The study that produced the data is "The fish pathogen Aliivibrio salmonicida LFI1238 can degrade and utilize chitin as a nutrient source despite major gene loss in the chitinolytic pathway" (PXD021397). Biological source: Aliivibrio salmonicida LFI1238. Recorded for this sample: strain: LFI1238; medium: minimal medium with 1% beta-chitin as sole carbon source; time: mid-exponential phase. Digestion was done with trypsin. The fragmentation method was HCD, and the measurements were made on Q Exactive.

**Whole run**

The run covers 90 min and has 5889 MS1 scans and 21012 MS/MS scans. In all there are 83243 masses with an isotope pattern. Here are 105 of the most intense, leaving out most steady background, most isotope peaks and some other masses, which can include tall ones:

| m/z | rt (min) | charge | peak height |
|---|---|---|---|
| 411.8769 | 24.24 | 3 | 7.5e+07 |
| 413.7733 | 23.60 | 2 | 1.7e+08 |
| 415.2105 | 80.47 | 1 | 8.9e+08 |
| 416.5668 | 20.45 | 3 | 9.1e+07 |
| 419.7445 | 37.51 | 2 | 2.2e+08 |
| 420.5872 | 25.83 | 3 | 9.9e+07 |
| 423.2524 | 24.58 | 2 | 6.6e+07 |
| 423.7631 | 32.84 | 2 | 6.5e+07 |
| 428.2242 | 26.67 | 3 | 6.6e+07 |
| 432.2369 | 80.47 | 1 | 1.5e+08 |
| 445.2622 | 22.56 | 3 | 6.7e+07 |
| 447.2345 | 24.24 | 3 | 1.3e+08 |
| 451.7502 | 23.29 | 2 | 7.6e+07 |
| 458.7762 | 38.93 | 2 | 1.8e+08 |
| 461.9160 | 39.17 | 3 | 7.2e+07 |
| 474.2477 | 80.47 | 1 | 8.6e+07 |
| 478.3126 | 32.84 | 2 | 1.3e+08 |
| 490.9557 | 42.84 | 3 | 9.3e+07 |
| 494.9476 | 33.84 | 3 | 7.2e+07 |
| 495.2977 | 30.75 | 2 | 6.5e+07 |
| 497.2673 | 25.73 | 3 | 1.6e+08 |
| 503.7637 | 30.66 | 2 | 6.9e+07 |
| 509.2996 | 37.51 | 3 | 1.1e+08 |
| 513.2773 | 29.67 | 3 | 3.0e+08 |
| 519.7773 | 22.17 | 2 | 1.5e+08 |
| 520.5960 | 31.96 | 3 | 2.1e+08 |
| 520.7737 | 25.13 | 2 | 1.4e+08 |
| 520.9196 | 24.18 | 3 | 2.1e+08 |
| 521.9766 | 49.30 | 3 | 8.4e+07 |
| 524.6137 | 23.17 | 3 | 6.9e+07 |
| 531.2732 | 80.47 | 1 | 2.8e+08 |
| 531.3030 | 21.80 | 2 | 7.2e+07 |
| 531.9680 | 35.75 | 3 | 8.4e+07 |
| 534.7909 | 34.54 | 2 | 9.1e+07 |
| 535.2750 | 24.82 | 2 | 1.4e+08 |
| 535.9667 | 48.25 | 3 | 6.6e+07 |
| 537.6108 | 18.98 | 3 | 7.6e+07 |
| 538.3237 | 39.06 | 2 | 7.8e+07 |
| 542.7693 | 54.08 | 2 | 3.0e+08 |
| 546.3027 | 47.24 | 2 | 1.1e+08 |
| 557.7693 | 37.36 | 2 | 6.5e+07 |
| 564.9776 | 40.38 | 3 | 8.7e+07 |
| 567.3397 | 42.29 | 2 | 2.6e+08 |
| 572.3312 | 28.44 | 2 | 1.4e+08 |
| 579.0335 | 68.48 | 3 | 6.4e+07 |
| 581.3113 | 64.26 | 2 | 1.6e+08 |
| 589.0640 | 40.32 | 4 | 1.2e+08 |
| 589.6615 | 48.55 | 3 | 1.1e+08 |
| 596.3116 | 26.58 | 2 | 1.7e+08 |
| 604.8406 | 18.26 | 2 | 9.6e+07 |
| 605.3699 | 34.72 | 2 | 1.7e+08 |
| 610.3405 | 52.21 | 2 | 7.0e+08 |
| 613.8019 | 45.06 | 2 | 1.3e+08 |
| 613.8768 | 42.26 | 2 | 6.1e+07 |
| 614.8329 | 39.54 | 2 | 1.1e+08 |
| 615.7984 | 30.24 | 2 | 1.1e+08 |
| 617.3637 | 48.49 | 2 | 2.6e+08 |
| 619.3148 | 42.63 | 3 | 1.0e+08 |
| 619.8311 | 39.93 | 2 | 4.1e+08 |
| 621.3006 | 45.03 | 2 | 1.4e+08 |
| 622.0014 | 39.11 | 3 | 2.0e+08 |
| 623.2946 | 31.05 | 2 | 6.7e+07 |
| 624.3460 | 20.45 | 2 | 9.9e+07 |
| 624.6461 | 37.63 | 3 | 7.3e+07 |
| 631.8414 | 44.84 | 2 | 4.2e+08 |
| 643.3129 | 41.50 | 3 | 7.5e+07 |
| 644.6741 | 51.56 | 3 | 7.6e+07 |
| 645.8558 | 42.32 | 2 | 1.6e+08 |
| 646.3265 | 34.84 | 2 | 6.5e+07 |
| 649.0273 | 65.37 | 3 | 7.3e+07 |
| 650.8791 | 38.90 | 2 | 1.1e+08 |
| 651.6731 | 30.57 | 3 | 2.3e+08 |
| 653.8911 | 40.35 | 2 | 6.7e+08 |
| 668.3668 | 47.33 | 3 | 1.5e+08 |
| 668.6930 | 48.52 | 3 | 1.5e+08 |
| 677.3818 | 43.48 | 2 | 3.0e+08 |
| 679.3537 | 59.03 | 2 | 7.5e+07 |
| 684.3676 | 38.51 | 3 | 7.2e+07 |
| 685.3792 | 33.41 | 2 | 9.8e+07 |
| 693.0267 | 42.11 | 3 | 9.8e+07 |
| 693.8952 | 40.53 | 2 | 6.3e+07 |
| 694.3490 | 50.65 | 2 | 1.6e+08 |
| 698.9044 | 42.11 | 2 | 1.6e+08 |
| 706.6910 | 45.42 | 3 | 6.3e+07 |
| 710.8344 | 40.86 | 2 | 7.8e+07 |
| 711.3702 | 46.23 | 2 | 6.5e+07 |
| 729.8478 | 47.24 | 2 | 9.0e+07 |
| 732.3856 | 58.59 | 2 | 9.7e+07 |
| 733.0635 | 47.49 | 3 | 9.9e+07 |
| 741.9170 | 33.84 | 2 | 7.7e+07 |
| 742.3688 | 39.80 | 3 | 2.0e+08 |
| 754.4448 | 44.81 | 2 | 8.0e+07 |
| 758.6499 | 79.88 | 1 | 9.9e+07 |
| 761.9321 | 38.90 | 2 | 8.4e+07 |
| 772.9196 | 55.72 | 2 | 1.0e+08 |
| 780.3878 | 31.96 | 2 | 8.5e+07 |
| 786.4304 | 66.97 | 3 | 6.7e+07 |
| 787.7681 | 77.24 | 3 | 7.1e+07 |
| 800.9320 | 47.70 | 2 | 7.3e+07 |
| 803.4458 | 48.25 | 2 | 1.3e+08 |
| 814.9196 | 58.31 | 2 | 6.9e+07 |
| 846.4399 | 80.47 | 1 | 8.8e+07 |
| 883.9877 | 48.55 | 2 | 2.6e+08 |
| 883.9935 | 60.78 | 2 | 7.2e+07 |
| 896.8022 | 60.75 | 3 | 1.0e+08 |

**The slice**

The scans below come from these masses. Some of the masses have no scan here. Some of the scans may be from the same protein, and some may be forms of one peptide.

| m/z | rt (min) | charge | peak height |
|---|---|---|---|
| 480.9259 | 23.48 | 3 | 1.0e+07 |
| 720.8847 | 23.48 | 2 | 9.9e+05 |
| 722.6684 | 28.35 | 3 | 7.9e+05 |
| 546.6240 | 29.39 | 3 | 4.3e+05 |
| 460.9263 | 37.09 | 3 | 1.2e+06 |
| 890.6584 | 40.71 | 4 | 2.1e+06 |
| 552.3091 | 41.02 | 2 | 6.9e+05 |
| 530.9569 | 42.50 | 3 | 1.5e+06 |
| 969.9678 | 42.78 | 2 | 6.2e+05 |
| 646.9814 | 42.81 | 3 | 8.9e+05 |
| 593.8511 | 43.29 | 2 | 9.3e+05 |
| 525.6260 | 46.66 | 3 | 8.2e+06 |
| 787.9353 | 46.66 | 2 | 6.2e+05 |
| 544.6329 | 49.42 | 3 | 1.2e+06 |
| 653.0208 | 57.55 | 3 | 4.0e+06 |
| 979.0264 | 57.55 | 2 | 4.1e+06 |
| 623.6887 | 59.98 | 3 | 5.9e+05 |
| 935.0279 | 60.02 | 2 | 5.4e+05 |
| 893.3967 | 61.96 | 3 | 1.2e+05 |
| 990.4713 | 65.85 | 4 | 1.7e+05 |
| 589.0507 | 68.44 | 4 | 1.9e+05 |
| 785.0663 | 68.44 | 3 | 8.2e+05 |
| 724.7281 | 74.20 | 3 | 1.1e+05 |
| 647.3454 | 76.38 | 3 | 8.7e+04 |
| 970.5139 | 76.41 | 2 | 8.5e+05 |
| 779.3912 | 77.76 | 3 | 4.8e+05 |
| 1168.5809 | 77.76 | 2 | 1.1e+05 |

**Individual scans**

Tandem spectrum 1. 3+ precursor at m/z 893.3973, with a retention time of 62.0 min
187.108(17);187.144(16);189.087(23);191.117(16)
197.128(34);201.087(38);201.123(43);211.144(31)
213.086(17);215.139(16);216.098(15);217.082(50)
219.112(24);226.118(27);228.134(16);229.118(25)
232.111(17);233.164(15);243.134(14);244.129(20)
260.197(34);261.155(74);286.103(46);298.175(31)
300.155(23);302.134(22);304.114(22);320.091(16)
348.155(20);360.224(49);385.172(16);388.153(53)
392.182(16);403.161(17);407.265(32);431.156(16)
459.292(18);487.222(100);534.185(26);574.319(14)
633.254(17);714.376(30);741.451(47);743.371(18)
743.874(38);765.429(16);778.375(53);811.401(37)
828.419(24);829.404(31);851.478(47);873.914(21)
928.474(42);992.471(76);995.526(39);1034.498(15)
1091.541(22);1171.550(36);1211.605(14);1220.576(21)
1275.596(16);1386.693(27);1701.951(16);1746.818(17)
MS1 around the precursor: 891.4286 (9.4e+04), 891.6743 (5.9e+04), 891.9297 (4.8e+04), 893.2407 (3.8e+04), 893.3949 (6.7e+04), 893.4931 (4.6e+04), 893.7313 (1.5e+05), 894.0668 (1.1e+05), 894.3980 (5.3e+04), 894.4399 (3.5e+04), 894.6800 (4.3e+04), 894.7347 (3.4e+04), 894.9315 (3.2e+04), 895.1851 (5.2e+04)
Match: SESVDGWGYC[Carbamidomethyl]VFAEVVDGM[Oxidation]DVVNK
Reliability: 90%
Protein: Peptidyl-prolyl cis-trans isomerase (ppiB, B6EH42)
Annotated peaks:
  189.087 a2
  217.082 b2
  244.129 y2-NH3
  261.155 y2
  286.103 b3-H2O
  300.155 AEV internal
  302.134 SVD internal
  304.114 b3
  320.091 DGM[Oxidation] internal
  348.155 FAE internal
  360.224 y3
  385.172 b4-H2O
  459.292 y4
  574.319 y5
  714.376 y7-CH4SO
  778.375 y7
  829.404 y8-CH4SO
  928.474 y9-CH4SO
  992.471 y9
  1091.541 y10
  1220.576 y11

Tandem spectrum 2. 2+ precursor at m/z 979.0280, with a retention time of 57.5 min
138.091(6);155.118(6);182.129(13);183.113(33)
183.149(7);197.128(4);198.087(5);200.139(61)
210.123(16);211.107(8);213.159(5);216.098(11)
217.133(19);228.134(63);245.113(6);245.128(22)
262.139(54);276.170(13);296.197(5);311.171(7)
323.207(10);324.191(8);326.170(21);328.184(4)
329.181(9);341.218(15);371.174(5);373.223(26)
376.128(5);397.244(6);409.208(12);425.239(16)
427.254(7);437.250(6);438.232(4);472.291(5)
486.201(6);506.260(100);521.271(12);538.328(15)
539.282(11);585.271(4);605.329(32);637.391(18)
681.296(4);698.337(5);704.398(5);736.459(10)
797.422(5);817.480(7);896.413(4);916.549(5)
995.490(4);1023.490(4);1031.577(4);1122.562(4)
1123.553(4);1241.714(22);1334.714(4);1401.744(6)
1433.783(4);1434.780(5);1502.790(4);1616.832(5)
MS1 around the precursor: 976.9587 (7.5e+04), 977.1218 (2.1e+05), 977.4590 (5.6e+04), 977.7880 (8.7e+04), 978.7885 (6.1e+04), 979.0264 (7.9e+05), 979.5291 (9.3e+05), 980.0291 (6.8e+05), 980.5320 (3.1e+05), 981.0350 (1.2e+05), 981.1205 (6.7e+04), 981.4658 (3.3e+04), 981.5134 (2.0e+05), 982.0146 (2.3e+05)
Match: QVINTC[Carbamidomethyl]PIDVLVVPFKD
Reliability: 99%
Protein: Universal stress protein (uspA, B6EGR5)
Annotated peaks:
  197.128 VP internal
  198.087 NT-H2O internal
  200.139 a2
  210.123 b2-H2O
  211.107 b2-NH3
  213.159 VI internal
  216.098 NT internal
  217.133 PF-CO internal
  228.134 b2
  245.113 y2-NH3
  245.128 PF internal
  262.139 y2
  276.170 FK internal
  296.197 VVP internal
  311.171 INT-H2O internal
  323.207 b3-H2O
  324.191 b3-NH3
  326.170 PID internal
  328.184 IDV internal
  329.181 INT internal
  341.218 b3
  371.174 C[Carbamidomethyl]PI internal
  373.223 PFK internal
  376.128 NTC[Carbamidomethyl] internal
  409.208 y3
  425.239 PIDV internal
  427.254 DVLV internal
  437.250 b4-H2O
  438.232 b4-NH3
  472.291 VPFK internal
  486.201 C[Carbamidomethyl]PID internal
  506.260 y4
  539.282 b5-NH3
  605.329 y5
  637.391 PIDVLV internal
  704.398 y6
  817.480 y7
  916.549 y8
  1023.490 b9-H2O
  1031.577 y9
  1122.562 b10-H2O
  1123.553 b10-NH3
  1241.714 y11
  1334.714 b12-H2O
  1401.744 y12
  1433.783 b13-H2O
  1434.780 b13-H2O iso1
  1502.790 y13
  1616.832 y14

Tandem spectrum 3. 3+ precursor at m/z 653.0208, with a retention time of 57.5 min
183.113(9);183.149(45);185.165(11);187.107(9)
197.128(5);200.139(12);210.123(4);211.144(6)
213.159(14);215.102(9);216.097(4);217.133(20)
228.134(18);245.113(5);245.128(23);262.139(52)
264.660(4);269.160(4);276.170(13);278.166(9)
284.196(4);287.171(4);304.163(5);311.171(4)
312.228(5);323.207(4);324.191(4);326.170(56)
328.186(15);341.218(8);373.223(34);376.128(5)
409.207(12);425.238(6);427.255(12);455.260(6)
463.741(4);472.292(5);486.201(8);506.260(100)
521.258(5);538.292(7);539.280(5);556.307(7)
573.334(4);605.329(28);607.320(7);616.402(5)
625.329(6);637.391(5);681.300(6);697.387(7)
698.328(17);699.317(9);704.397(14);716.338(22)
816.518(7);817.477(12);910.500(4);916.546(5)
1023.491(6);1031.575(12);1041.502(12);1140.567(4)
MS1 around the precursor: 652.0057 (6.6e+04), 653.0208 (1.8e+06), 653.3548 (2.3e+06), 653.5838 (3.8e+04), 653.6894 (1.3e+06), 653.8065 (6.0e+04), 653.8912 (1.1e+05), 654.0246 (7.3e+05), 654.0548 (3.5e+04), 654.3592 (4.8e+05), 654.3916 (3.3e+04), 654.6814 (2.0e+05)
The same neutral mass as scan 2, at another charge and at about the same time. The peaks in common include that scan's y2, y3, y4, y5, y6, y7, y8 and y9.
Match: QVINTC[Carbamidomethyl]PIDVLVVPFKD
Reliability: 99%
Protein: Universal stress protein (uspA, B6EGR5)
Annotated peaks:
  183.149 PI-CO internal
  185.165 VI-CO internal
  187.107 DV-CO internal
  197.128 VP internal
  200.139 a2
  210.123 b2-H2O
  211.144 PI internal
  213.159 VI internal
  215.102 DV internal
  216.097 NT internal
  217.133 PF-CO internal
  228.134 b2
  245.113 y2-NH3
  245.128 PF internal
  262.139 y2
  276.170 FK internal
  312.228 VLV internal
  323.207 b3-H2O
  324.191 b3-NH3
  326.170 PID internal
  328.186 IDV internal
  341.218 b3
  373.223 PFK internal
  376.128 NTC[Carbamidomethyl] internal
  409.207 y3
  425.238 PIDV internal
  427.255 DVLV internal
  455.260 b4
  472.292 VPFK internal
  486.201 C[Carbamidomethyl]PID internal
  506.260 y4
  538.292 b5-H2O
  539.280 b5-NH3
  556.307 b5
  605.329 y5
  637.391 PIDVLV internal
  698.328 b6-H2O
  699.317 b6-NH3
  704.397 y6
  716.338 b6
  817.477 y7
  916.546 y8
  1023.491 b9-H2O
  1031.575 y9
  1041.502 b9
  1140.567 b10

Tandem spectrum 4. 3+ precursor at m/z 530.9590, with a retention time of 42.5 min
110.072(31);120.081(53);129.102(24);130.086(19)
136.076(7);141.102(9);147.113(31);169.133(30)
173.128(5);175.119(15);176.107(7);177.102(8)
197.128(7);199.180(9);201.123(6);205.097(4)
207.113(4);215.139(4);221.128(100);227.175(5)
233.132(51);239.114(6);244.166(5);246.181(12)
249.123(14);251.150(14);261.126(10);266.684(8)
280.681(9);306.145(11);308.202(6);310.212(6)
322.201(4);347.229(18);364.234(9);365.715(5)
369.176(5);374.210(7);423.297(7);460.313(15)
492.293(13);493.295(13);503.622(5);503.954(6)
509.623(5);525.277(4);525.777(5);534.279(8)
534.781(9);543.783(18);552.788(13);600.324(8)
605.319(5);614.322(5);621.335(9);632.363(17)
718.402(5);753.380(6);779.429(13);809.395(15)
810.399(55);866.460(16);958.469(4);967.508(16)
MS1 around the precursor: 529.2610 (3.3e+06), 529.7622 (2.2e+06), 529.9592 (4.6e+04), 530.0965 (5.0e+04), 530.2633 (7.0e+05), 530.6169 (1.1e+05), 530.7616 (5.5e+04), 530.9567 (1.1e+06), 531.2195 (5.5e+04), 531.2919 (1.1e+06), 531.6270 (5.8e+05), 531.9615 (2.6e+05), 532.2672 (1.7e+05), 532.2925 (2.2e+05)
Match: M[Oxidation]IILHTSFGDITVK
Reliability: 99%
Protein: Peptidyl-prolyl cis-trans isomerase (ppiB, B6EH42)
Annotated peaks:
  110.072 Imm-H
  120.081 Imm-F
  129.102 y1-H2O
  130.086 y1-NH3
  147.113 y1
  173.128 TV-CO internal
  177.102 FG-CO internal
  197.128 b2-CH4SO
  199.180 II-CO internal
  201.123 TV internal
  205.097 FG internal
  215.139 IT internal
  227.175 II internal
  233.132 a2
  239.114 HT internal
  246.181 y2
  251.150 LH internal
  261.126 b2
  310.212 b3-CH4SO
  347.229 y3
  364.234 ILH internal
  374.210 b3
  423.297 b4-CH4SO
  460.313 y4
  509.623 p-CH4SO^3
  525.277 p-NH3^3
  543.783 y10-H2O^2
  552.788 y10^2
  600.324 y11-H2O^2
  632.363 y6
  779.429 y7
  866.460 y8
  967.508 y9

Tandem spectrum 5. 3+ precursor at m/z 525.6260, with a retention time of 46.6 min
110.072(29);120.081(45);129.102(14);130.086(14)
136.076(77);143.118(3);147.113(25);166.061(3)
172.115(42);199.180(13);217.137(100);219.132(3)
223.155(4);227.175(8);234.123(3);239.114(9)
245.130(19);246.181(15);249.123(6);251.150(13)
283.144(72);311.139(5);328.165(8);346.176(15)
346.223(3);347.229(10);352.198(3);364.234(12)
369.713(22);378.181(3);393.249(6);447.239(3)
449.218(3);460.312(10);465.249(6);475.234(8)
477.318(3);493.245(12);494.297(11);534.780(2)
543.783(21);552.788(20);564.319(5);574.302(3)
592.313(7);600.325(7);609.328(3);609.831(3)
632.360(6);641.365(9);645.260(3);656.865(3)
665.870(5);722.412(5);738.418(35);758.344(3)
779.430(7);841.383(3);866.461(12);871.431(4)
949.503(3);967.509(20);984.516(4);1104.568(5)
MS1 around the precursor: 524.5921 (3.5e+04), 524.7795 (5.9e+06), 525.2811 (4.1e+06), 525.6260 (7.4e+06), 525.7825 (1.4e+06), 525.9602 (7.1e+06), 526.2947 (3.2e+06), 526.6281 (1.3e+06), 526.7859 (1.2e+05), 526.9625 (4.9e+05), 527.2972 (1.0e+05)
Compared with scan 4, this peptide measures about 16.00 Da lighter. The peaks in common include scan 4's y2, y3, y4, y6, y7, y8, y9 and y10^2. Shifted by that mass: that scan's b2 to 245.130.
Match: MIILHTSFGDITVK
Reliability: 99%
Protein: Peptidyl-prolyl cis-trans isomerase (ppiB, B6EH42)
Annotated peaks:
  110.072 Imm-H
  120.081 Imm-F
  129.102 y1-H2O
  130.086 y1-NH3
  147.113 y1
  199.180 II-CO internal
  217.137 a2
  223.155 LH-CO internal
  227.175 II internal
  239.114 HT internal
  245.130 b2
  246.181 y2
  251.150 LH internal
  347.229 y3
  352.198 LHT internal
  364.234 ILH internal
  460.312 y4
  477.318 IILH internal
  543.783 y10-H2O^2
  552.788 y10^2
  600.325 y11-H2O^2
  609.328 y11^2
  609.831 y11^2 iso1
  632.360 y6
  656.865 y12-H2O^2
  665.870 y12^2
  722.412 y13^2
  779.430 y7
  866.461 y8
  949.503 y9-H2O
  967.509 y9
  1104.568 y10
Likely also present: YFPFTFVK [z=2] - b2 311.139, y3 393.249, y4 494.297, y5 641.365, y6 738.418

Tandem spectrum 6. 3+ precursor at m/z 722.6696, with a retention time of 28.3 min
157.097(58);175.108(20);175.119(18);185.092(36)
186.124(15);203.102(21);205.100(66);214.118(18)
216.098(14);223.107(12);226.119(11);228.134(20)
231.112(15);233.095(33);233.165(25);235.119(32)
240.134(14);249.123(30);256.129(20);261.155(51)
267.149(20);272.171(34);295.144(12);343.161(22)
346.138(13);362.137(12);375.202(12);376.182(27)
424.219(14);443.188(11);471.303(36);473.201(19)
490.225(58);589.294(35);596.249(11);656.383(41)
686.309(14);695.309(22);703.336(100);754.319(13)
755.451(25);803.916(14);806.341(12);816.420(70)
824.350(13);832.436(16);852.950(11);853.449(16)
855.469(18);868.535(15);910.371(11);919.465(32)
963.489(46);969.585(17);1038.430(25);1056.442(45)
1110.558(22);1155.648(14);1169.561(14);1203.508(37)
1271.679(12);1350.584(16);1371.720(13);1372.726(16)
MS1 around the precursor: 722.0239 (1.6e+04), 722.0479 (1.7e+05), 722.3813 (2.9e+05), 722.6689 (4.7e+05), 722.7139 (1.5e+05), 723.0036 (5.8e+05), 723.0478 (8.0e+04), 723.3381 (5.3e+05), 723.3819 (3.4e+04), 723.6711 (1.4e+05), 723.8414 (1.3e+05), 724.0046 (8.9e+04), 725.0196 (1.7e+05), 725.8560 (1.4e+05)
Match: TMEPHSASSQFFINVNDNK
Reliability: 99%
Protein: Peptidyl-prolyl cis-trans isomerase (ppiB, B6EH42)
Annotated peaks:
  186.124 NV-CO internal
  205.100 a2
  214.118 NV internal
  216.098 SQ internal
  228.134 IN internal
  233.095 b2
  235.119 PH internal
  261.155 y2
  267.149 FF-CO internal
  295.144 FF internal
  362.137 b3
  375.202 FIN internal
  376.182 y3
  443.188 NVND internal
  473.201 y4-NH3
  490.225 y4
  589.294 y5
  596.249 b5
  686.309 y6-NH3
  703.336 y6
  754.319 b7
  816.420 y7
  910.371 b9-H2O
  963.489 y8
  1038.430 b10-H2O
  1056.442 b10
  1110.558 y9
  1203.508 b11
  1350.584 b12
Likely also present: TTASVVAYTDGETLVGQPAKR [z=3] - y1 175.119, b2 203.102, y4 471.303, y6 656.383, y7 755.451, y8 868.535, y9 969.585, y11 1155.648, y13 1371.720

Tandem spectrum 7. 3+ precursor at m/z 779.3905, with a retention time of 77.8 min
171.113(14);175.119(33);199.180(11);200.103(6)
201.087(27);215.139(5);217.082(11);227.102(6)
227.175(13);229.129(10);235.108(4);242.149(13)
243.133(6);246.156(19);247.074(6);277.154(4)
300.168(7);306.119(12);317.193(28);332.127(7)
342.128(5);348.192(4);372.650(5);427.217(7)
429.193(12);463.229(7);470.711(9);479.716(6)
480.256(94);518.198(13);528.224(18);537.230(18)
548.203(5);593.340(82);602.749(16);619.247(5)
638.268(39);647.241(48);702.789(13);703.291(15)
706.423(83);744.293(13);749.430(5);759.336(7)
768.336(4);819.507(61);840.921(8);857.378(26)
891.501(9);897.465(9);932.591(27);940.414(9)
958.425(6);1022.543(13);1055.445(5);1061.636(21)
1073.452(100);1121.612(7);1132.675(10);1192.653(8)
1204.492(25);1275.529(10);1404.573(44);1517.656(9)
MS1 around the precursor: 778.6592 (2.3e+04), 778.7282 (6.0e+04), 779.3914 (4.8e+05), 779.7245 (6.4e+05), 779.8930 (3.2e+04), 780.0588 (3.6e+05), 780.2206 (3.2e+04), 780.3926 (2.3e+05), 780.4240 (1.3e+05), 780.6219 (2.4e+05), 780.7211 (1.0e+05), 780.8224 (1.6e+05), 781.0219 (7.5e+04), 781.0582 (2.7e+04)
Match: [Gln->pyro-Glu]-QGHPDEPLTDMAELLLLYAAR
Reliability: 99%
Protein: Thymidylate kinase (tmk, B6EJ04)
Annotated peaks:
  175.119 y1
  199.180 LL-CO internal
  201.087 AE internal
  215.139 LT internal
  217.082 TD internal
  227.102 EP internal
  227.175 LL internal
  229.129 y2-NH3
  235.108 YA internal
  243.133 EL internal
  246.156 y2
  247.074 DM internal
  277.154 LY internal
  300.168 y3-NH3
  306.119 b3
  317.193 y3
  332.127 MAE internal
  342.128 PDE internal
  348.192 LYA internal
  372.650 b7^2
  427.217 PLTD internal
  429.193 b8^2
  463.229 y4-NH3
  470.711 b9-H2O^2
  479.716 b9^2
  480.256 y4
  518.198 b5
  528.224 b10-H2O^2
  537.230 b10^2
  593.340 y5
  602.749 b11^2
  619.247 a6
  638.268 b12^2
  647.241 b6
  702.789 b13^2
  703.291 b13^2 iso1
  706.423 y6
  744.293 b7
  759.336 b14^2
  819.507 y7
  857.378 b8
  932.591 y8
  940.414 b9-H2O
  958.425 b9
  1055.445 b10-H2O
  1061.636 y9
  1073.452 b10
  1132.675 y10
  1204.492 b11
  1275.529 b12
  1404.573 b13
  1517.656 b14

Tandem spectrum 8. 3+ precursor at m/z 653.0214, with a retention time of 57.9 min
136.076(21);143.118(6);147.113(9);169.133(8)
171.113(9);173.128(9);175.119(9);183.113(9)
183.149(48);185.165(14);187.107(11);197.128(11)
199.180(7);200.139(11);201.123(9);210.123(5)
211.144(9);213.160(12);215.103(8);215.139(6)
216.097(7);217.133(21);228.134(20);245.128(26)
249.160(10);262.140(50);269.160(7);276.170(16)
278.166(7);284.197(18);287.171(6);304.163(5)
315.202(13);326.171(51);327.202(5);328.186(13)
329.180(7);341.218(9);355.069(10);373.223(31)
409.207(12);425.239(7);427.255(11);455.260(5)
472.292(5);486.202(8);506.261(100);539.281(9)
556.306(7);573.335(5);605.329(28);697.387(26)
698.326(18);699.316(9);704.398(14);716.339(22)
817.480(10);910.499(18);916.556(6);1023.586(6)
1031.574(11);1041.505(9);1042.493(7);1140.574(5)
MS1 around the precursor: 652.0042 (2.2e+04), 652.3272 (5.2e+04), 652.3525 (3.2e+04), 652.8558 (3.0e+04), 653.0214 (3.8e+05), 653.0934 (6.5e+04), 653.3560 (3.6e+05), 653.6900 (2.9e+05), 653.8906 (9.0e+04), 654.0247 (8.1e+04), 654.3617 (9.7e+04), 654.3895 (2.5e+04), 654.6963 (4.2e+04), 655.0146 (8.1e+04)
The same neutral mass as scan 2, in a different charge state and at about the same time. Recurring here: scan 2's y2, y3, y4, y5, y6, y7, y8 and y9.
Match: QVINTC[Carbamidomethyl]PIDVLVVPFKD
Reliability: 99%
Protein: Universal stress protein (uspA, B6EGR5)
Annotated peaks:
  200.139 a2
  210.123 b2-H2O
  228.134 b2
  262.140 y2
  326.171 PID internal
  327.202 VIN internal
  328.186 IDV internal
  329.180 INT internal
  341.218 b3
  373.223 PFK internal
  409.207 y3
  425.239 PIDV internal
  427.255 DVLV internal
  455.260 b4
  472.292 VPFK internal
  486.202 C[Carbamidomethyl]PID internal
  506.261 y4
  539.281 b5-NH3
  556.306 b5
  605.329 y5
  698.326 b6-H2O
  699.316 b6-NH3
  704.398 y6
  716.339 b6
  817.480 y7
  916.556 y8
  1031.574 y9
  1041.505 b9
  1140.574 b10

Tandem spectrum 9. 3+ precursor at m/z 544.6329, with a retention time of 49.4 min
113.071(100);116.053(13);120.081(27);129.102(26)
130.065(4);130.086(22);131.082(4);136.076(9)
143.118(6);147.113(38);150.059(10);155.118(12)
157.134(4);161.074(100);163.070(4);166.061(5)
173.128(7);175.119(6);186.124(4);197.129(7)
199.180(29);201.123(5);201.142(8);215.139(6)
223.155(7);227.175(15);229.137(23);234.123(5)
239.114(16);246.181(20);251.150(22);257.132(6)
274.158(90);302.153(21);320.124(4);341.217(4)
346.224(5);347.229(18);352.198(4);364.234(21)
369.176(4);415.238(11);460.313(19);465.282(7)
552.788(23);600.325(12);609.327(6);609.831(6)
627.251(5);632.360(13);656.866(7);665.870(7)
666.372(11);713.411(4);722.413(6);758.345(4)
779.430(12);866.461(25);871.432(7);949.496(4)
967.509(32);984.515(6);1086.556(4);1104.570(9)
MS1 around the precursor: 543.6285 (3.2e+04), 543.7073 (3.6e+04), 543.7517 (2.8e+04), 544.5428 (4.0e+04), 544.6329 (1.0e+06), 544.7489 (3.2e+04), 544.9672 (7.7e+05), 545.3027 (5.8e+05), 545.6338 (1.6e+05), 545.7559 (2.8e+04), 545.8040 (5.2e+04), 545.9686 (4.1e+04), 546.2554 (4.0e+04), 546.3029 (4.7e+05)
Relative to scan 5, the neutral mass is about 57.02 Da heavier. Recurring here: that scan's y7, y8, y9, y10, y10^2, y11^2, y12^2 and y13^2. Moved by the same mass: scan 5's b2 to 302.153.
Match: [Carbamidomethyl]-MIILHTSFGDITVK
Reliability: 90%
Protein: Peptidyl-prolyl cis-trans isomerase (ppiB, B6EH42)
Annotated peaks:
  120.081 Imm-F
  129.102 y1-H2O
  130.086 y1-NH3
  147.113 y1
  161.074 a1
  173.128 TV-CO internal
  197.129 IT-H2O internal
  199.180 II-CO internal
  201.123 TV internal
  215.139 IT internal
  223.155 LH-CO internal
  227.175 II internal
  239.114 HT internal
  246.181 y2
  251.150 LH internal
  274.158 a2
  302.153 b2
  320.124 FGD internal
  347.229 y3
  352.198 LHT internal
  364.234 ILH internal
  415.238 b3
  460.313 y4
  465.282 ILHT internal
  552.788 y10^2
  600.325 y11-H2O^2
  609.327 y11^2
  609.831 y11^2 iso1
  632.360 y6
  656.866 y12-H2O^2
  665.870 y12^2
  666.372 y12^2 iso1
  713.411 y13-H2O^2
  722.413 y13^2
  779.430 y7
  866.461 y8
  949.496 y9-H2O
  967.509 y9
  1086.556 y10-H2O
  1104.570 y10

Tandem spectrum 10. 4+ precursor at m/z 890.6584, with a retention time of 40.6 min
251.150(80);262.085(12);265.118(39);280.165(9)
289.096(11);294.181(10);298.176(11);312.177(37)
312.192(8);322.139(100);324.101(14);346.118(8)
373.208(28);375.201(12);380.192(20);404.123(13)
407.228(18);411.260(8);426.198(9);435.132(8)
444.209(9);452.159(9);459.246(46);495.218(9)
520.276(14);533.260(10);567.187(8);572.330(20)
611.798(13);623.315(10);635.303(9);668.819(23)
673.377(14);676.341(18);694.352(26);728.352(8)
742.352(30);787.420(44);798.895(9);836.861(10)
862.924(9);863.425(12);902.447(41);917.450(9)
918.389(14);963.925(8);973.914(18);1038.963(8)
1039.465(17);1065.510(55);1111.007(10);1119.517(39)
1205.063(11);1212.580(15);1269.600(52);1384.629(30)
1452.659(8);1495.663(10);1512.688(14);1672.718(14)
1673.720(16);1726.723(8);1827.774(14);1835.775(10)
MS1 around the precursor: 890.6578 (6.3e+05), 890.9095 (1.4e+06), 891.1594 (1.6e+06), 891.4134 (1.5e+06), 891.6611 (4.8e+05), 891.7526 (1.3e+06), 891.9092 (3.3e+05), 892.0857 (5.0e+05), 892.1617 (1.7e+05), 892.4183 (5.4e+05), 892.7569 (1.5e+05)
Match: LHEDKAPVTC[Carbamidomethyl]ANFLQYC[Carbamidomethyl]QDGFYDNTLFHR
Reliability: 99%
Protein: Peptidyl-prolyl cis-trans isomerase (ppiB, B6EH42)
Annotated peaks:
  251.150 b2
  262.085 TC[Carbamidomethyl] internal
  280.165 PVT-H2O internal
  289.096 C[Carbamidomethyl]Q internal
  298.176 PVT internal
  312.177 y2
  324.101 YC[Carbamidomethyl] internal
  346.118 C[Carbamidomethyl]AN internal
  375.201 NFL internal
  380.192 b3
  404.123 C[Carbamidomethyl]QD internal
  444.209 EDKA internal
  452.159 QYC[Carbamidomethyl] internal
  459.246 y3
  495.218 b4
  533.260 y8^2
  567.187 YC[Carbamidomethyl]QD internal
  572.330 y4
  611.798 b11^2
  623.315 b5
  635.303 y10^2
  668.819 b12^2
  673.377 y5
  676.341 b6-H2O
  694.352 b6
  742.352 b13^2
  787.420 y6
  798.895 b14^2
  836.861 y13^2
  862.924 b15^2
  863.425 b15^2 iso1
  902.447 y7
  918.389 y14^2
  973.914 y15-NH3^2
  1038.963 y16^2
  1039.465 y16^2 iso1
  1065.510 y8
  1212.580 y9
  1269.600 y10
  1384.629 y11
  1495.663 y12-NH3
  1512.688 y12
  1672.718 y13
  1673.720 y13 iso1
  1835.775 y14
Likely also present: TYGLPTVITNC[Carbamidomethyl]SNNYGPYHFPEK [z=3] - b2 265.118, b3 322.139, y3 373.208, y4 520.276, y7 917.450, y12 1452.659, y14 1726.723, y15 1827.774

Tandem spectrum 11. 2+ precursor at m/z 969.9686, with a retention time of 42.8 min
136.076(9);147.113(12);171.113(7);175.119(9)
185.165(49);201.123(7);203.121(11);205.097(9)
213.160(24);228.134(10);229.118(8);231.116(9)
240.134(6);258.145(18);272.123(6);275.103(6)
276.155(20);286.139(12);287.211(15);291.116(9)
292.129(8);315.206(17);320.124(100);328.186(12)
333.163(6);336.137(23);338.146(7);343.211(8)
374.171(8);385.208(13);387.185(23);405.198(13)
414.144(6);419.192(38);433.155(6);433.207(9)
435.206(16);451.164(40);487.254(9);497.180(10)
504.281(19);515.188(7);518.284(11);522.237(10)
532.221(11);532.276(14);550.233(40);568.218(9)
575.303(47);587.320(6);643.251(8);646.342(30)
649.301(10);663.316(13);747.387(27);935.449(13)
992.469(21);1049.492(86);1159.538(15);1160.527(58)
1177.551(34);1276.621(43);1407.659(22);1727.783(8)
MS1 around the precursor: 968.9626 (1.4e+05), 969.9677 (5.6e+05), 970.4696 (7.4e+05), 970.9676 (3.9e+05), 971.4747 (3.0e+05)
Match: VIDGFMVQGGGMTAGLEEK
Reliability: 99%
Protein: Peptidyl-prolyl cis-trans isomerase (ppiB, B6EH42)
Annotated peaks:
  147.113 y1
  171.113 GL internal
  185.165 a2
  201.123 ID-CO internal
  203.121 MV-CO internal
  205.097 GF internal
  213.160 b2
  228.134 VQ internal
  229.118 ID internal
  231.116 MV internal
  258.145 y2-H2O
  276.155 y2
  286.139 IDG internal
  320.124 DGF internal
  328.186 b3
  336.137 GFM internal
  385.208 b4
  387.185 y3-H2O
  405.198 y3
  433.207 IDGF internal
  435.206 GFMV internal
  451.164 DGFM internal
  504.281 a5
  518.284 y4
  532.276 b5
  575.303 y5
  646.342 y6
  663.316 b6
  747.387 y7
  935.449 y9
  992.469 y10
  1049.492 y11
  1159.538 y12-H2O
  1160.527 y12-NH3
  1177.551 y12
  1276.621 y13
  1407.659 y14

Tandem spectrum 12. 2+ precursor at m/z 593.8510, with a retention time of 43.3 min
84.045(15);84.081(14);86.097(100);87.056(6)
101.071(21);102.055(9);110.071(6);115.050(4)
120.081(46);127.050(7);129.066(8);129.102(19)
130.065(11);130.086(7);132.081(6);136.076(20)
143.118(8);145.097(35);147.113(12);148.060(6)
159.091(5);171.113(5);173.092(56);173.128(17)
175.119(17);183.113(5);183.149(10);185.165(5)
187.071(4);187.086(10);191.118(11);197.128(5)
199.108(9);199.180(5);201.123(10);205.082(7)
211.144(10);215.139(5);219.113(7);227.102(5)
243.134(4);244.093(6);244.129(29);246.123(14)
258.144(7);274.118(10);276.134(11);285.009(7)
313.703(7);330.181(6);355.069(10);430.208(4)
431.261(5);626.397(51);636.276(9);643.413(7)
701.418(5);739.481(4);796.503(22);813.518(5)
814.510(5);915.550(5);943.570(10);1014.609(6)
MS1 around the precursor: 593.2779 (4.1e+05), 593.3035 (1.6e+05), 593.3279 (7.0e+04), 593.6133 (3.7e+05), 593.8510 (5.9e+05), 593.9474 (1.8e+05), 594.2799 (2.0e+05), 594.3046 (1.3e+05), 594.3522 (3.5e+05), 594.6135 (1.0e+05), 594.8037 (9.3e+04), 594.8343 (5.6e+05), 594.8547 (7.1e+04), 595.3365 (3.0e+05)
Match: TAAFGLPLIQR
Reliability: 99%
Protein: ATP-dependent RNA helicase 1 (rhlE, B6ER53)
Annotated peaks:
  84.045 Imm-Q-NH3
  86.097 Imm-L/I
  101.071 Imm-Q
  120.081 Imm-F
  143.118 GL-CO internal
  145.097 a2
  171.113 GL internal
  173.092 b2
  175.119 y1
  183.149 LP-CO internal
  191.118 AF-CO internal
  211.144 LP internal
  219.113 AF internal
  244.129 b3
  276.134 AFG internal
  313.703 y5^2
  430.208 b5-H2O
  626.397 y5
  739.481 y6
  796.503 y7
  943.570 y8
  1014.609 y9

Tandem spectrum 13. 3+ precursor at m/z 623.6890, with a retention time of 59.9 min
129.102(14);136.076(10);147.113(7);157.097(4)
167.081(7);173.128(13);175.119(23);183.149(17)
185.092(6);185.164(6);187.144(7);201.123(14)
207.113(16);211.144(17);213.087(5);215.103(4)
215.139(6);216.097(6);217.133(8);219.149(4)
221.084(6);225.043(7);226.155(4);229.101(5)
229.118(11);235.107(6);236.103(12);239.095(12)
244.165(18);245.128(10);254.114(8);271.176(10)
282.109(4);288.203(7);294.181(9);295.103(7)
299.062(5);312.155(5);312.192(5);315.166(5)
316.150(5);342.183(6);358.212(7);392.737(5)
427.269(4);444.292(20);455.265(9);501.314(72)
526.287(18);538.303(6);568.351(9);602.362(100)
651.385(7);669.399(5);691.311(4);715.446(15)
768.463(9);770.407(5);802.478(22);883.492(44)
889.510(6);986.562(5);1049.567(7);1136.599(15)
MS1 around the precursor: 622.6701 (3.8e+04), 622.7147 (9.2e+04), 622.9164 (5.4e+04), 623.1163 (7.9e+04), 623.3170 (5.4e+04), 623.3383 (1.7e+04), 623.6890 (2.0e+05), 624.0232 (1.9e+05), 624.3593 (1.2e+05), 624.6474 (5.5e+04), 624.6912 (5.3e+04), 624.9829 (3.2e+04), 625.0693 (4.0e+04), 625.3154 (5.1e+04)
Match: IPFPITVDPSSITGGVIR
Reliability: 99%
Protein: Flp pilus assembly protein (rcpC, B6EQZ2)
Annotated peaks:
  129.102 GV-CO internal
  157.097 GV internal
  167.081 PS-H2O internal
  173.128 TV-CO internal
  175.119 y1
  183.149 a2
  185.092 PS internal
  187.144 IT-CO internal
  201.123 TV internal
  211.144 b2
  213.087 DP internal
  215.103 VD internal
  215.139 IT internal
  216.097 TGG internal
  217.133 PF-CO internal
  245.128 PF internal
  271.176 y2-NH3
  288.203 y2
  294.181 PIT-H2O internal
  312.155 VDP internal
  312.192 PIT internal
  315.166 TGGV internal
  316.150 TVD internal
  342.183 PFP internal
  358.212 b3
  392.737 y8-H2O^2
  427.269 y4-NH3
  444.292 y4
  455.265 b4
  501.314 y5
  526.287 PITVD internal
  568.351 b5
  602.362 y6
  651.385 b6-H2O
  669.399 b6
  715.446 y7
  768.463 b7
  802.478 y8
  883.492 b8
  889.510 y9
  986.562 y10
  1049.567 b10-H2O
  1136.599 b11-H2O

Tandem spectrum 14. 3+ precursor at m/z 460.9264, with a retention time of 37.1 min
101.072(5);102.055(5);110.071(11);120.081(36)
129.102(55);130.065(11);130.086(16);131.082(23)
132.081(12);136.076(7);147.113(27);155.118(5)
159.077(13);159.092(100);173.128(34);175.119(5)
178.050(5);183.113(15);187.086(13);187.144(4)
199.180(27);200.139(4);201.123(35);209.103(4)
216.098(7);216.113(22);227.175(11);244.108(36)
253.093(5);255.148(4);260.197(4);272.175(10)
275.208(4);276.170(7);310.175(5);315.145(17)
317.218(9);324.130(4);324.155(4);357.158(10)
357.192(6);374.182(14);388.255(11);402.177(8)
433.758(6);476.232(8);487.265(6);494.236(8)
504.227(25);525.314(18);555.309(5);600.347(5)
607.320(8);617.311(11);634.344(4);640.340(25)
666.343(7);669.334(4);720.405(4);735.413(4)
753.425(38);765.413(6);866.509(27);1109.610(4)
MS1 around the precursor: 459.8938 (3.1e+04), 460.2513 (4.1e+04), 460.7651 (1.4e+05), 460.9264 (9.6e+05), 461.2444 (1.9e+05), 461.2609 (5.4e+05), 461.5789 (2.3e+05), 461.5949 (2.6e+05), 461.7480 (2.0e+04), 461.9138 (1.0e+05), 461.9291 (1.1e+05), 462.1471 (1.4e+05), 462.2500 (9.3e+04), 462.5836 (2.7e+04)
Match: ISAGWLIDHAGLK
Reliability: 99%
Protein: UDP-N-acetylenolpyruvoylglucosamine reductase (murB, B6ENS4)
Annotated peaks:
  110.071 Imm-H
  129.102 y1-H2O
  130.086 y1-NH3
  131.082 SA-CO internal
  147.113 y1
  159.077 SA internal
  159.092 Imm-W
  173.128 a2
  183.113 b2-H2O
  199.180 LI-CO internal
  201.123 b2
  209.103 HA internal
  216.098 SAG internal
  216.113 GW-CO internal
  227.175 LI internal
  244.108 GW internal
  253.093 DH internal
  260.197 y2
  315.145 AGW internal
  317.218 y3
  324.130 DHA internal
  357.192 GWL internal
  388.255 y4
  402.177 SAGW internal
  433.758 y8^2
  525.314 y5
  555.309 y10^2
  634.344 y12^2
  640.340 y6
  735.413 y7-H2O
  753.425 y7
  866.509 y8
  1109.610 y10

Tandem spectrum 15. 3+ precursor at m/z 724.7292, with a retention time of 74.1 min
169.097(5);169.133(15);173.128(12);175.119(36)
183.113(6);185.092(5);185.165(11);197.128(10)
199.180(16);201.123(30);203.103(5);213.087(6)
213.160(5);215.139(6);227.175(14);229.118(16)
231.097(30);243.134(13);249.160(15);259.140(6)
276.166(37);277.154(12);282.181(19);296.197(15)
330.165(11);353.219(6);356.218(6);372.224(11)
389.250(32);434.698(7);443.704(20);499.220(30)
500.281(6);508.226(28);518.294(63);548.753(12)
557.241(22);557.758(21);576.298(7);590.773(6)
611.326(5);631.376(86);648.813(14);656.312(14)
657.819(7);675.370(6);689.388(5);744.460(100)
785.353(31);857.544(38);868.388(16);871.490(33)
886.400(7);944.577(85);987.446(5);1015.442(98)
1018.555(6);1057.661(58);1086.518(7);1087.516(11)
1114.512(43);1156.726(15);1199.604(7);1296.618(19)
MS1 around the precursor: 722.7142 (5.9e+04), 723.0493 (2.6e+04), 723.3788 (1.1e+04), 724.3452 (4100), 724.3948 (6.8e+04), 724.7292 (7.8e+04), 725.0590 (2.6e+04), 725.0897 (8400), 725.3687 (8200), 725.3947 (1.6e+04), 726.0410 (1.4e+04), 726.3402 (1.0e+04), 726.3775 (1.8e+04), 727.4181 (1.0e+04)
Match: GNRNDVETEVISLILELTR selected as M+1
Reliability: 99%
Protein: Flp pilus assembly protein (rcpC, B6EQZ2)
Annotated peaks:
  173.128 IS-CO internal
  175.119 y1
  183.113 IS-H2O internal
  185.165 VI-CO internal
  197.128 LT-H2O internal
  199.180 LI-CO internal
  201.123 IS internal
  203.103 ET-CO internal
  213.087 ET-H2O internal
  213.160 VI internal
  215.139 LT internal
  227.175 LI internal
  229.118 VE internal
  231.097 ET internal
  243.134 LE internal
  259.140 y2-NH3
  276.166 y2
  330.165 VET internal
  356.218 ILE internal
  372.224 y3-NH3
  389.250 y3
  434.698 b8-H2O^2
  443.704 b8^2
  499.220 b9-H2O^2
  500.281 y4-H2O
  508.226 b9^2
  518.294 y4
  548.753 b10-H2O^2
  557.241 b5
  557.758 b10^2
  631.376 y5
  648.813 b12-H2O^2
  656.312 b6
  657.819 b12^2
  744.460 y6
  785.353 b7
  857.544 y7
  868.388 b8-H2O
  886.400 b8
  944.577 y8
  987.446 a9
  1015.442 b9
  1057.661 y9
  1086.518 a10
  1087.516 a10 iso1
  1114.512 b10
  1156.726 y10
  1296.618 b12-H2O

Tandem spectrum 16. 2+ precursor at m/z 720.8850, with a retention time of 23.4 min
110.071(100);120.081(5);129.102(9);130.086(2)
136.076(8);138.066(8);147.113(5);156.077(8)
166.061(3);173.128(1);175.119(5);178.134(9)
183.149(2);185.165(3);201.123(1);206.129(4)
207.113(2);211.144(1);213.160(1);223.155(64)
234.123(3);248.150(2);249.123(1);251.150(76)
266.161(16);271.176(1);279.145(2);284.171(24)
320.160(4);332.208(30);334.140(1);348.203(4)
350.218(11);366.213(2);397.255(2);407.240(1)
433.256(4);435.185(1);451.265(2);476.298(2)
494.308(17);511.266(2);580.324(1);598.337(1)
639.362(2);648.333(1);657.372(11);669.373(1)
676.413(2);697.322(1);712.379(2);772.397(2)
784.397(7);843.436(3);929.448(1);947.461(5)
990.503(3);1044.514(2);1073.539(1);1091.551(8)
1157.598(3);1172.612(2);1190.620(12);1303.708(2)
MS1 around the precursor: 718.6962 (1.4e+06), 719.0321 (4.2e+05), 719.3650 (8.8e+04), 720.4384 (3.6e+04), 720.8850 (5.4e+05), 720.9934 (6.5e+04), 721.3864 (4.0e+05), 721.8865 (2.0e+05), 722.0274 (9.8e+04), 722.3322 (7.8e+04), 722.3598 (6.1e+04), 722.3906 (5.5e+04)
Match: HLVTFADYPIHK
Reliability: 99%
Protein: Universal stress protein (uspA, B6EGR5)
Annotated peaks:
  110.071 Imm-H
  120.081 Imm-F
  129.102 y1-H2O
  130.086 y1-NH3
  136.076 Imm-Y
  147.113 y1
  173.128 VT-CO internal
  183.149 PI-CO internal
  185.165 LV-CO internal
  201.123 VT internal
  211.144 PI internal
  213.160 LV internal
  223.155 a2
  249.123 TF internal
  251.150 b2
  266.161 y2-H2O
  284.171 y2
  320.160 TFA internal
  332.208 b3-H2O
  334.140 FAD internal
  348.203 PIH internal
  350.218 b3
  397.255 y3
  433.256 b4-H2O
  435.185 TFAD internal
  451.265 b4
  476.298 y4-H2O
  494.308 y4
  511.266 YPIH internal
  580.324 b5-H2O
  598.337 b5
  657.372 y5
  669.373 b6
  772.397 y6
  784.397 b7
  843.436 y7
  929.448 b8-H2O
  947.461 b8
  990.503 y8
  1044.514 b9
  1073.539 y9-H2O
  1091.551 y9
  1157.598 b10
  1172.612 y10-H2O
  1190.620 y10
  1303.708 y11

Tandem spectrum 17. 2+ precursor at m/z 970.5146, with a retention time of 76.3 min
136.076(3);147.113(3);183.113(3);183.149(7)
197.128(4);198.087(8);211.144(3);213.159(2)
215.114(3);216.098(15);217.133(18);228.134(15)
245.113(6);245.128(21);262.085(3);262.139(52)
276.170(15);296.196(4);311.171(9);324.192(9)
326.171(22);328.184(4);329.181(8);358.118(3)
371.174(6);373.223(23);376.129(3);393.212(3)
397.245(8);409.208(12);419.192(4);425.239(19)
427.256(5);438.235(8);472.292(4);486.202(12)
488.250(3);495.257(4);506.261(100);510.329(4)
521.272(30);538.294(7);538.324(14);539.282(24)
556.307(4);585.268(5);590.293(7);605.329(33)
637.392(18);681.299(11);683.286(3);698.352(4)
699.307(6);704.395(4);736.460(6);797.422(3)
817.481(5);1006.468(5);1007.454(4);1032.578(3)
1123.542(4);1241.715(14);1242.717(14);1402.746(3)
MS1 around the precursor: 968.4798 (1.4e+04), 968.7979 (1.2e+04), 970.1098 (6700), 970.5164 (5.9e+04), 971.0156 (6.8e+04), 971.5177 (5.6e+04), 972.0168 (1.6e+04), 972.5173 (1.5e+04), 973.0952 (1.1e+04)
Relative to scan 3, the neutral mass is about 17.03 Da lighter. Shared peaks include that scan's y2, y3, y4, y5, y6 and y7. Shifted by that mass: that scan's b3 to 324.192, b4 to 438.235, b5 to 539.282, b6 to 699.307, b10 to 1123.542.
Match: [Gln->pyro-Glu]-QVINTC[Carbamidomethyl]PIDVLVVPFKD
Reliability: 99%
Protein: Universal stress protein (uspA, B6EGR5)
Annotated peaks:
  183.113 a2
  183.149 PI-CO internal
  197.128 VP internal
  198.087 NT-H2O internal
  211.144 PI internal
  213.159 VI internal
  216.098 NT internal
  217.133 PF-CO internal
  228.134 IN internal
  245.113 y2-NH3
  245.128 PF internal
  262.085 TC[Carbamidomethyl] internal
  262.139 y2
  276.170 FK internal
  296.196 a3
  311.171 INT-H2O internal
  324.192 b3
  326.171 PID internal
  328.184 IDV internal
  329.181 INT internal
  358.118 NTC[Carbamidomethyl]-H2O internal
  371.174 C[Carbamidomethyl]PI internal
  373.223 PFK internal
  376.129 NTC[Carbamidomethyl] internal
  409.208 y3
  425.239 PIDV internal
  427.256 DVLV internal
  438.235 b4
  472.292 VPFK internal
  486.202 C[Carbamidomethyl]PID internal
  488.250 y4-H2O
  506.261 y4
  521.272 b5-H2O
  538.324 PIDVL internal
  539.282 b5
  605.329 y5
  637.392 PIDVLV internal
  681.299 b6-H2O
  699.307 b6
  704.395 y6
  817.481 y7
  1006.468 b9-H2O
  1007.454 b9-NH3
  1123.542 b10
  1241.715 y11
  1242.717 y11 iso1

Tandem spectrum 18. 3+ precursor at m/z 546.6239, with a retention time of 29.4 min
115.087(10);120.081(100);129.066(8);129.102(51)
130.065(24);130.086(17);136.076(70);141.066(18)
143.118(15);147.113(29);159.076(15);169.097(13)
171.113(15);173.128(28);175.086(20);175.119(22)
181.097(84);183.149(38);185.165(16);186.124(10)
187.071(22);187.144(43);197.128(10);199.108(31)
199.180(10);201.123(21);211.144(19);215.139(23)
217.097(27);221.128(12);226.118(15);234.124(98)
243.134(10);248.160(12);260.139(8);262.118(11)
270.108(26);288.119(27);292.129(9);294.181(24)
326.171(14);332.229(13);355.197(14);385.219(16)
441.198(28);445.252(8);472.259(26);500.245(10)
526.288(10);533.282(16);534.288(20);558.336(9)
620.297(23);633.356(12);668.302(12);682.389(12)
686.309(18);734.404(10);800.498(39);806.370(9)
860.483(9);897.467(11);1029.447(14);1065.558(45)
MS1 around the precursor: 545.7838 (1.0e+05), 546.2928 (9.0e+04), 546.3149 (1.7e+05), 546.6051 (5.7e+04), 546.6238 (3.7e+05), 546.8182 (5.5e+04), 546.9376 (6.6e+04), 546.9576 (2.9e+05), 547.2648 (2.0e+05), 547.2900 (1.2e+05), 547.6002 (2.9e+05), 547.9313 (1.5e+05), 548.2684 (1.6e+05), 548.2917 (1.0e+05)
Match: NFPTLPAYTVSDGKK
Reliability: 99%
Protein: UDP-N-acetylenolpyruvoylglucosamine reductase (murB, B6ENS4)
Annotated peaks:
  120.081 Imm-F
  129.102 y1-H2O
  130.086 y1-NH3
  136.076 Imm-Y
  147.113 y1
  234.124 a2
  262.118 b2
  332.229 y3
  533.282 y10^2
  534.288 y5
  633.356 y6
  734.404 y7
  897.467 y8
  1065.558 y10

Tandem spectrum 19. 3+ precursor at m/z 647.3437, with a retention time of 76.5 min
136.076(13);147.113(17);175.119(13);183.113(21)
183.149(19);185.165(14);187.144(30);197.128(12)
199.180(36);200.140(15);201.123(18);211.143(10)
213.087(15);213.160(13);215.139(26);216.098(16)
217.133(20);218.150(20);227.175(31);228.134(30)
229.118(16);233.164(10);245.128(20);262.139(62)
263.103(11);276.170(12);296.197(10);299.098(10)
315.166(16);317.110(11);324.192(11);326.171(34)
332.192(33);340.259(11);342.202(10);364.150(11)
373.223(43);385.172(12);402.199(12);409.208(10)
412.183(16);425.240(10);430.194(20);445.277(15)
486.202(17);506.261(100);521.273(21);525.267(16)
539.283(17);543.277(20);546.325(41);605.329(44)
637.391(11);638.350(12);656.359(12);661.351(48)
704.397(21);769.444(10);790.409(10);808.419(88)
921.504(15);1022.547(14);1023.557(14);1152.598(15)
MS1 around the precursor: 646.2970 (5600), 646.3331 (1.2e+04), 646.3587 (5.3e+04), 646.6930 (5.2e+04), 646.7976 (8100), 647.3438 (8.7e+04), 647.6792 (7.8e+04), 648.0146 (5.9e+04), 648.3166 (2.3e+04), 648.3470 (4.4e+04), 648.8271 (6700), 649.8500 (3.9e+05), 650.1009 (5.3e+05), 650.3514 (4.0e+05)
The same neutral mass as scan 17, in a different charge state and at about the same time. The peaks in common include that scan's b3, b5, y2, y3, y4, y5 and y6.
Match: [Gln->pyro-Glu]-QVINTC[Carbamidomethyl]PIDVLVVPFKD
Reliability: 90%
Protein: Universal stress protein (uspA, B6EGR5)
Annotated peaks:
  183.113 a2
  262.139 y2
  296.197 a3
  324.192 b3
  326.171 PID internal
  373.223 PFK internal
  409.208 y3
  425.240 PIDV internal
  486.202 C[Carbamidomethyl]PID internal
  506.261 y4
  521.273 b5-H2O
  539.283 b5
  605.329 y5
  637.391 PIDVLV internal
  704.397 y6

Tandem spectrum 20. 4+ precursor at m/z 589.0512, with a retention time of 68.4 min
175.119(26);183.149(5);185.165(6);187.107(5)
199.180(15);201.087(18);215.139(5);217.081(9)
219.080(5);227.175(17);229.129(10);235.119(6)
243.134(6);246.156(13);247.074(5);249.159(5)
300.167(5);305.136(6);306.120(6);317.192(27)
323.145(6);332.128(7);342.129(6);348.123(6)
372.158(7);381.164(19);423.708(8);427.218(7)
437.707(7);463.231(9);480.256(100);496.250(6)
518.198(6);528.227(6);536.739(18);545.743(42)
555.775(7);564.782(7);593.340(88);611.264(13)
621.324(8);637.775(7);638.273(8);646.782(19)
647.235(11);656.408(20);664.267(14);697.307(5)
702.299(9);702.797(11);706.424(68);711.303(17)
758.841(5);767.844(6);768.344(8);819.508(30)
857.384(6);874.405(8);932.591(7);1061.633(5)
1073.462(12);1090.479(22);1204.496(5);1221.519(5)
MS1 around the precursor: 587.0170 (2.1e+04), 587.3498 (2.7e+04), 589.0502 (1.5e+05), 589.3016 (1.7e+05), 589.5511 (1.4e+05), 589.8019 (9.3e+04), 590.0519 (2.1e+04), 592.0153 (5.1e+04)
Compared with scan 7, this peptide measures about 17.03 Da heavier. Recurring here: scan 7's y2, y3, y4, y5, y6, y7, y8 and y9. Shifted by that mass, divided by the ion's charge: that scan's b3 to 323.145, b6 to 664.267, b7^2 to 381.164, b8 to 874.405, b8^2 to 437.707.
Match: QGHPDEPLTDMAELLLLYAAR
Reliability: 99%
Protein: Thymidylate kinase (tmk, B6EJ04)
Annotated peaks:
  175.119 y1
  199.180 LL-CO internal
  201.087 AE internal
  215.139 LT internal
  217.081 TD internal
  219.080 DM-CO internal
  227.175 LL internal
  229.129 y2-NH3
  235.119 HP internal
  243.134 EL internal
  246.156 y2
  247.074 DM internal
  300.167 y3-NH3
  305.136 b3-H2O
  306.120 b3-NH3
  317.192 y3
  323.145 b3
  332.128 MAE internal
  342.129 PDE internal
  348.123 TDM internal
  372.158 b7-H2O^2
  381.164 b7^2
  427.218 PLTD internal
  437.707 b8^2
  463.231 y4-NH3
  480.256 y4
  518.198 b5-NH3
  536.739 b10-H2O^2
  545.743 b10^2
  593.340 y5
  611.264 b11^2
  637.775 b12-H2O^2
  638.273 b12-NH3^2
  646.782 b12^2
  647.235 b6-NH3
  664.267 b6
  702.299 b13-H2O^2
  702.797 b13-NH3^2
  706.424 y6
  711.303 b13^2
  758.841 b14-H2O^2
  767.844 b14^2
  768.344 b14^2 iso1
  819.508 y7
  857.384 b8-NH3
  874.405 b8
  932.591 y8
  1061.633 y9
  1090.479 b10
  1204.496 b11-NH3
  1221.519 b11

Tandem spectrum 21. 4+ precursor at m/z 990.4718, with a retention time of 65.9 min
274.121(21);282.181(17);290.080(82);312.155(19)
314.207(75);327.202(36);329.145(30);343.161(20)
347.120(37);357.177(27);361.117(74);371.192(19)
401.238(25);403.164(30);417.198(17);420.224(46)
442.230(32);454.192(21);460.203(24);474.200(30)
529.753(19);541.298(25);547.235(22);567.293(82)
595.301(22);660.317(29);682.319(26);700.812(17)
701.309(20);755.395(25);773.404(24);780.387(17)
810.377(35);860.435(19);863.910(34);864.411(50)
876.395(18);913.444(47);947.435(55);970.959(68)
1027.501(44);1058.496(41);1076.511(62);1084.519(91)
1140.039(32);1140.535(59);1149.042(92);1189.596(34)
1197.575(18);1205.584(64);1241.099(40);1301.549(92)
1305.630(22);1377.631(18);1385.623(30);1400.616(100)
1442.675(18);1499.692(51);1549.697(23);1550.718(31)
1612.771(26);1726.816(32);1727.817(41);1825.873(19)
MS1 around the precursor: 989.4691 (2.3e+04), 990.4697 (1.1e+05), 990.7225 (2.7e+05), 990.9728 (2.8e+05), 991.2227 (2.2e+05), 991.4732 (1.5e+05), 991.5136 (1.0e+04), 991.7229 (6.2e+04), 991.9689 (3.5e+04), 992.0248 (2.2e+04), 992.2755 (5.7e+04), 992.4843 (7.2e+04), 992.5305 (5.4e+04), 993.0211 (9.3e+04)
Match: TLVSSGDLSSELC[Carbamidomethyl]EAIENLDVNLVVC[Carbamidomethyl]GHHQDFWSK
Reliability: 99%
Protein: Universal stress protein (uspA, B6EGR5)
Annotated peaks:
  274.121 LC[Carbamidomethyl] internal
  290.080 C[Carbamidomethyl]E internal
  314.207 b3
  327.202 VNL internal
  329.145 DVN internal
  343.161 NLD internal
  347.120 SSGD internal
  357.177 IEN internal
  361.117 C[Carbamidomethyl]EA internal
  401.238 b4
  403.164 ELC[Carbamidomethyl] internal
  417.198 LSSE internal
  420.224 y3
  442.230 NLDV internal
  460.203 GHHQ internal
  474.200 LC[Carbamidomethyl]EA internal
  567.293 y4
  660.317 b7
  682.319 y5
  700.812 y11^2
  701.309 y11^2 iso1
  755.395 b8-H2O
  773.404 b8
  810.377 y6
  860.435 b9
  863.910 y14^2
  864.411 y14^2 iso1
  913.444 y15^2
  947.435 y7
  970.959 y16^2
  1027.501 y17^2
  1058.496 b11-H2O
  1076.511 b11
  1084.519 y18^2
  1140.039 y19-H2O^2
  1140.535 y19-NH3^2
  1149.042 y19^2
  1189.596 b12
  1205.584 y20^2
  1241.099 y21^2
  1301.549 y10
  1305.630 y22^2
  1400.616 y11
  1499.692 y12
  1549.697 b15
  1612.771 y13
  1726.816 y14
  1727.817 y14 iso1
  1825.873 y15

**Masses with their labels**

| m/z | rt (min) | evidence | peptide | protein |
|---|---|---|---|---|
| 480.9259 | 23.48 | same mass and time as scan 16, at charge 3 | HLVTFADYPIHK | uspA |
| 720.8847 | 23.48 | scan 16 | HLVTFADYPIHK | uspA |
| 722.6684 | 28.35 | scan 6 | TMEPHSASSQFFINVNDNK | ppiB |
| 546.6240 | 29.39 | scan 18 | NFPTLPAYTVSDGKK | murB |
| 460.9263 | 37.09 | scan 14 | ISAGWLIDHAGLK | murB |
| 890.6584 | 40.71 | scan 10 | LHEDKAPVTC[Carbamidomethyl]ANFLQYC[Carbamidomethyl]QDGFYDNTLFHR | ppiB |
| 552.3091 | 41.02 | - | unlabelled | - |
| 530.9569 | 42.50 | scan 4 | M[Oxidation]IILHTSFGDITVK | ppiB |
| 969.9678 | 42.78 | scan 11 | VIDGFMVQGGGMTAGLEEK | ppiB |
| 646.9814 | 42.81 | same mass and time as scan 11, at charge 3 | VIDGFMVQGGGMTAGLEEK | ppiB |
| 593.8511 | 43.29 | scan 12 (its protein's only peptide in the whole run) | TAAFGLPLIQR | rhlE (rests on one peptide) |
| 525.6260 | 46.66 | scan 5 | MIILHTSFGDITVK | ppiB |
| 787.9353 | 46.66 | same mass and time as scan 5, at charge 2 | MIILHTSFGDITVK | ppiB |
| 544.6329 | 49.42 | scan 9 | [Carbamidomethyl]-MIILHTSFGDITVK | ppiB |
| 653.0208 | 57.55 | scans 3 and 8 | QVINTC[Carbamidomethyl]PIDVLVVPFKD | uspA |
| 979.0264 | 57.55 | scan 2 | QVINTC[Carbamidomethyl]PIDVLVVPFKD | uspA |
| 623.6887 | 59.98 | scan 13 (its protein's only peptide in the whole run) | IPFPITVDPSSITGGVIR | rcpC (rests on one peptide) |
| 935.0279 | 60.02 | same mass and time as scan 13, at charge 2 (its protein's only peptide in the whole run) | IPFPITVDPSSITGGVIR | rcpC (rests on one peptide) |
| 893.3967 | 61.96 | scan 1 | SESVDGWGYC[Carbamidomethyl]VFAEVVDGM[Oxidation]DVVNK | ppiB |
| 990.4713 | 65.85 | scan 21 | TLVSSGDLSSELC[Carbamidomethyl]EAIENLDVNLVVC[Carbamidomethyl]GHHQDFWSK | uspA |
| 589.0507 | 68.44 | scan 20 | QGHPDEPLTDMAELLLLYAAR | tmk |
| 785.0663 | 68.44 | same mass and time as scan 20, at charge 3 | QGHPDEPLTDMAELLLLYAAR | tmk |
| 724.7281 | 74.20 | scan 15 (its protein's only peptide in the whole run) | GNRNDVETEVISLILELTR selected as M+1 | rcpC (rests on one peptide) |
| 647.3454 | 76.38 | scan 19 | [Gln->pyro-Glu]-QVINTC[Carbamidomethyl]PIDVLVVPFKD | uspA |
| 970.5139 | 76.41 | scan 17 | [Gln->pyro-Glu]-QVINTC[Carbamidomethyl]PIDVLVVPFKD | uspA |
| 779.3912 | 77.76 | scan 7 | [Gln->pyro-Glu]-QGHPDEPLTDMAELLLLYAAR | tmk |
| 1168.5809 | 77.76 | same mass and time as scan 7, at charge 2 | [Gln->pyro-Glu]-QGHPDEPLTDMAELLLLYAAR | tmk |

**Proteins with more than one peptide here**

- Scans 1, 4, 5, 6, 9, 10 and 11: 5 peptides of Peptidyl-prolyl cis-trans isomerase (ppiB, B6EH42). These scans cover residues 1-62, 88-106 and 112-135 of its 165 residues.
- Scans 2, 3, 8, 16, 17, 19 and 21: 3 peptides of Universal stress protein (uspA, B6EGR5). These scans cover residues 72-118 and 125-141 of its 141 residues.
- Scans 13 and 15: 2 peptides of Flp pilus assembly protein (rcpC, B6EQZ2). These scans cover residues 123-140 and 188-206 of its 260 residues.
- Scans 14 and 18: 2 peptides of UDP-N-acetylenolpyruvoylglucosamine reductase (murB, B6ENS4). These scans cover residues 252-279 of its 346 residues.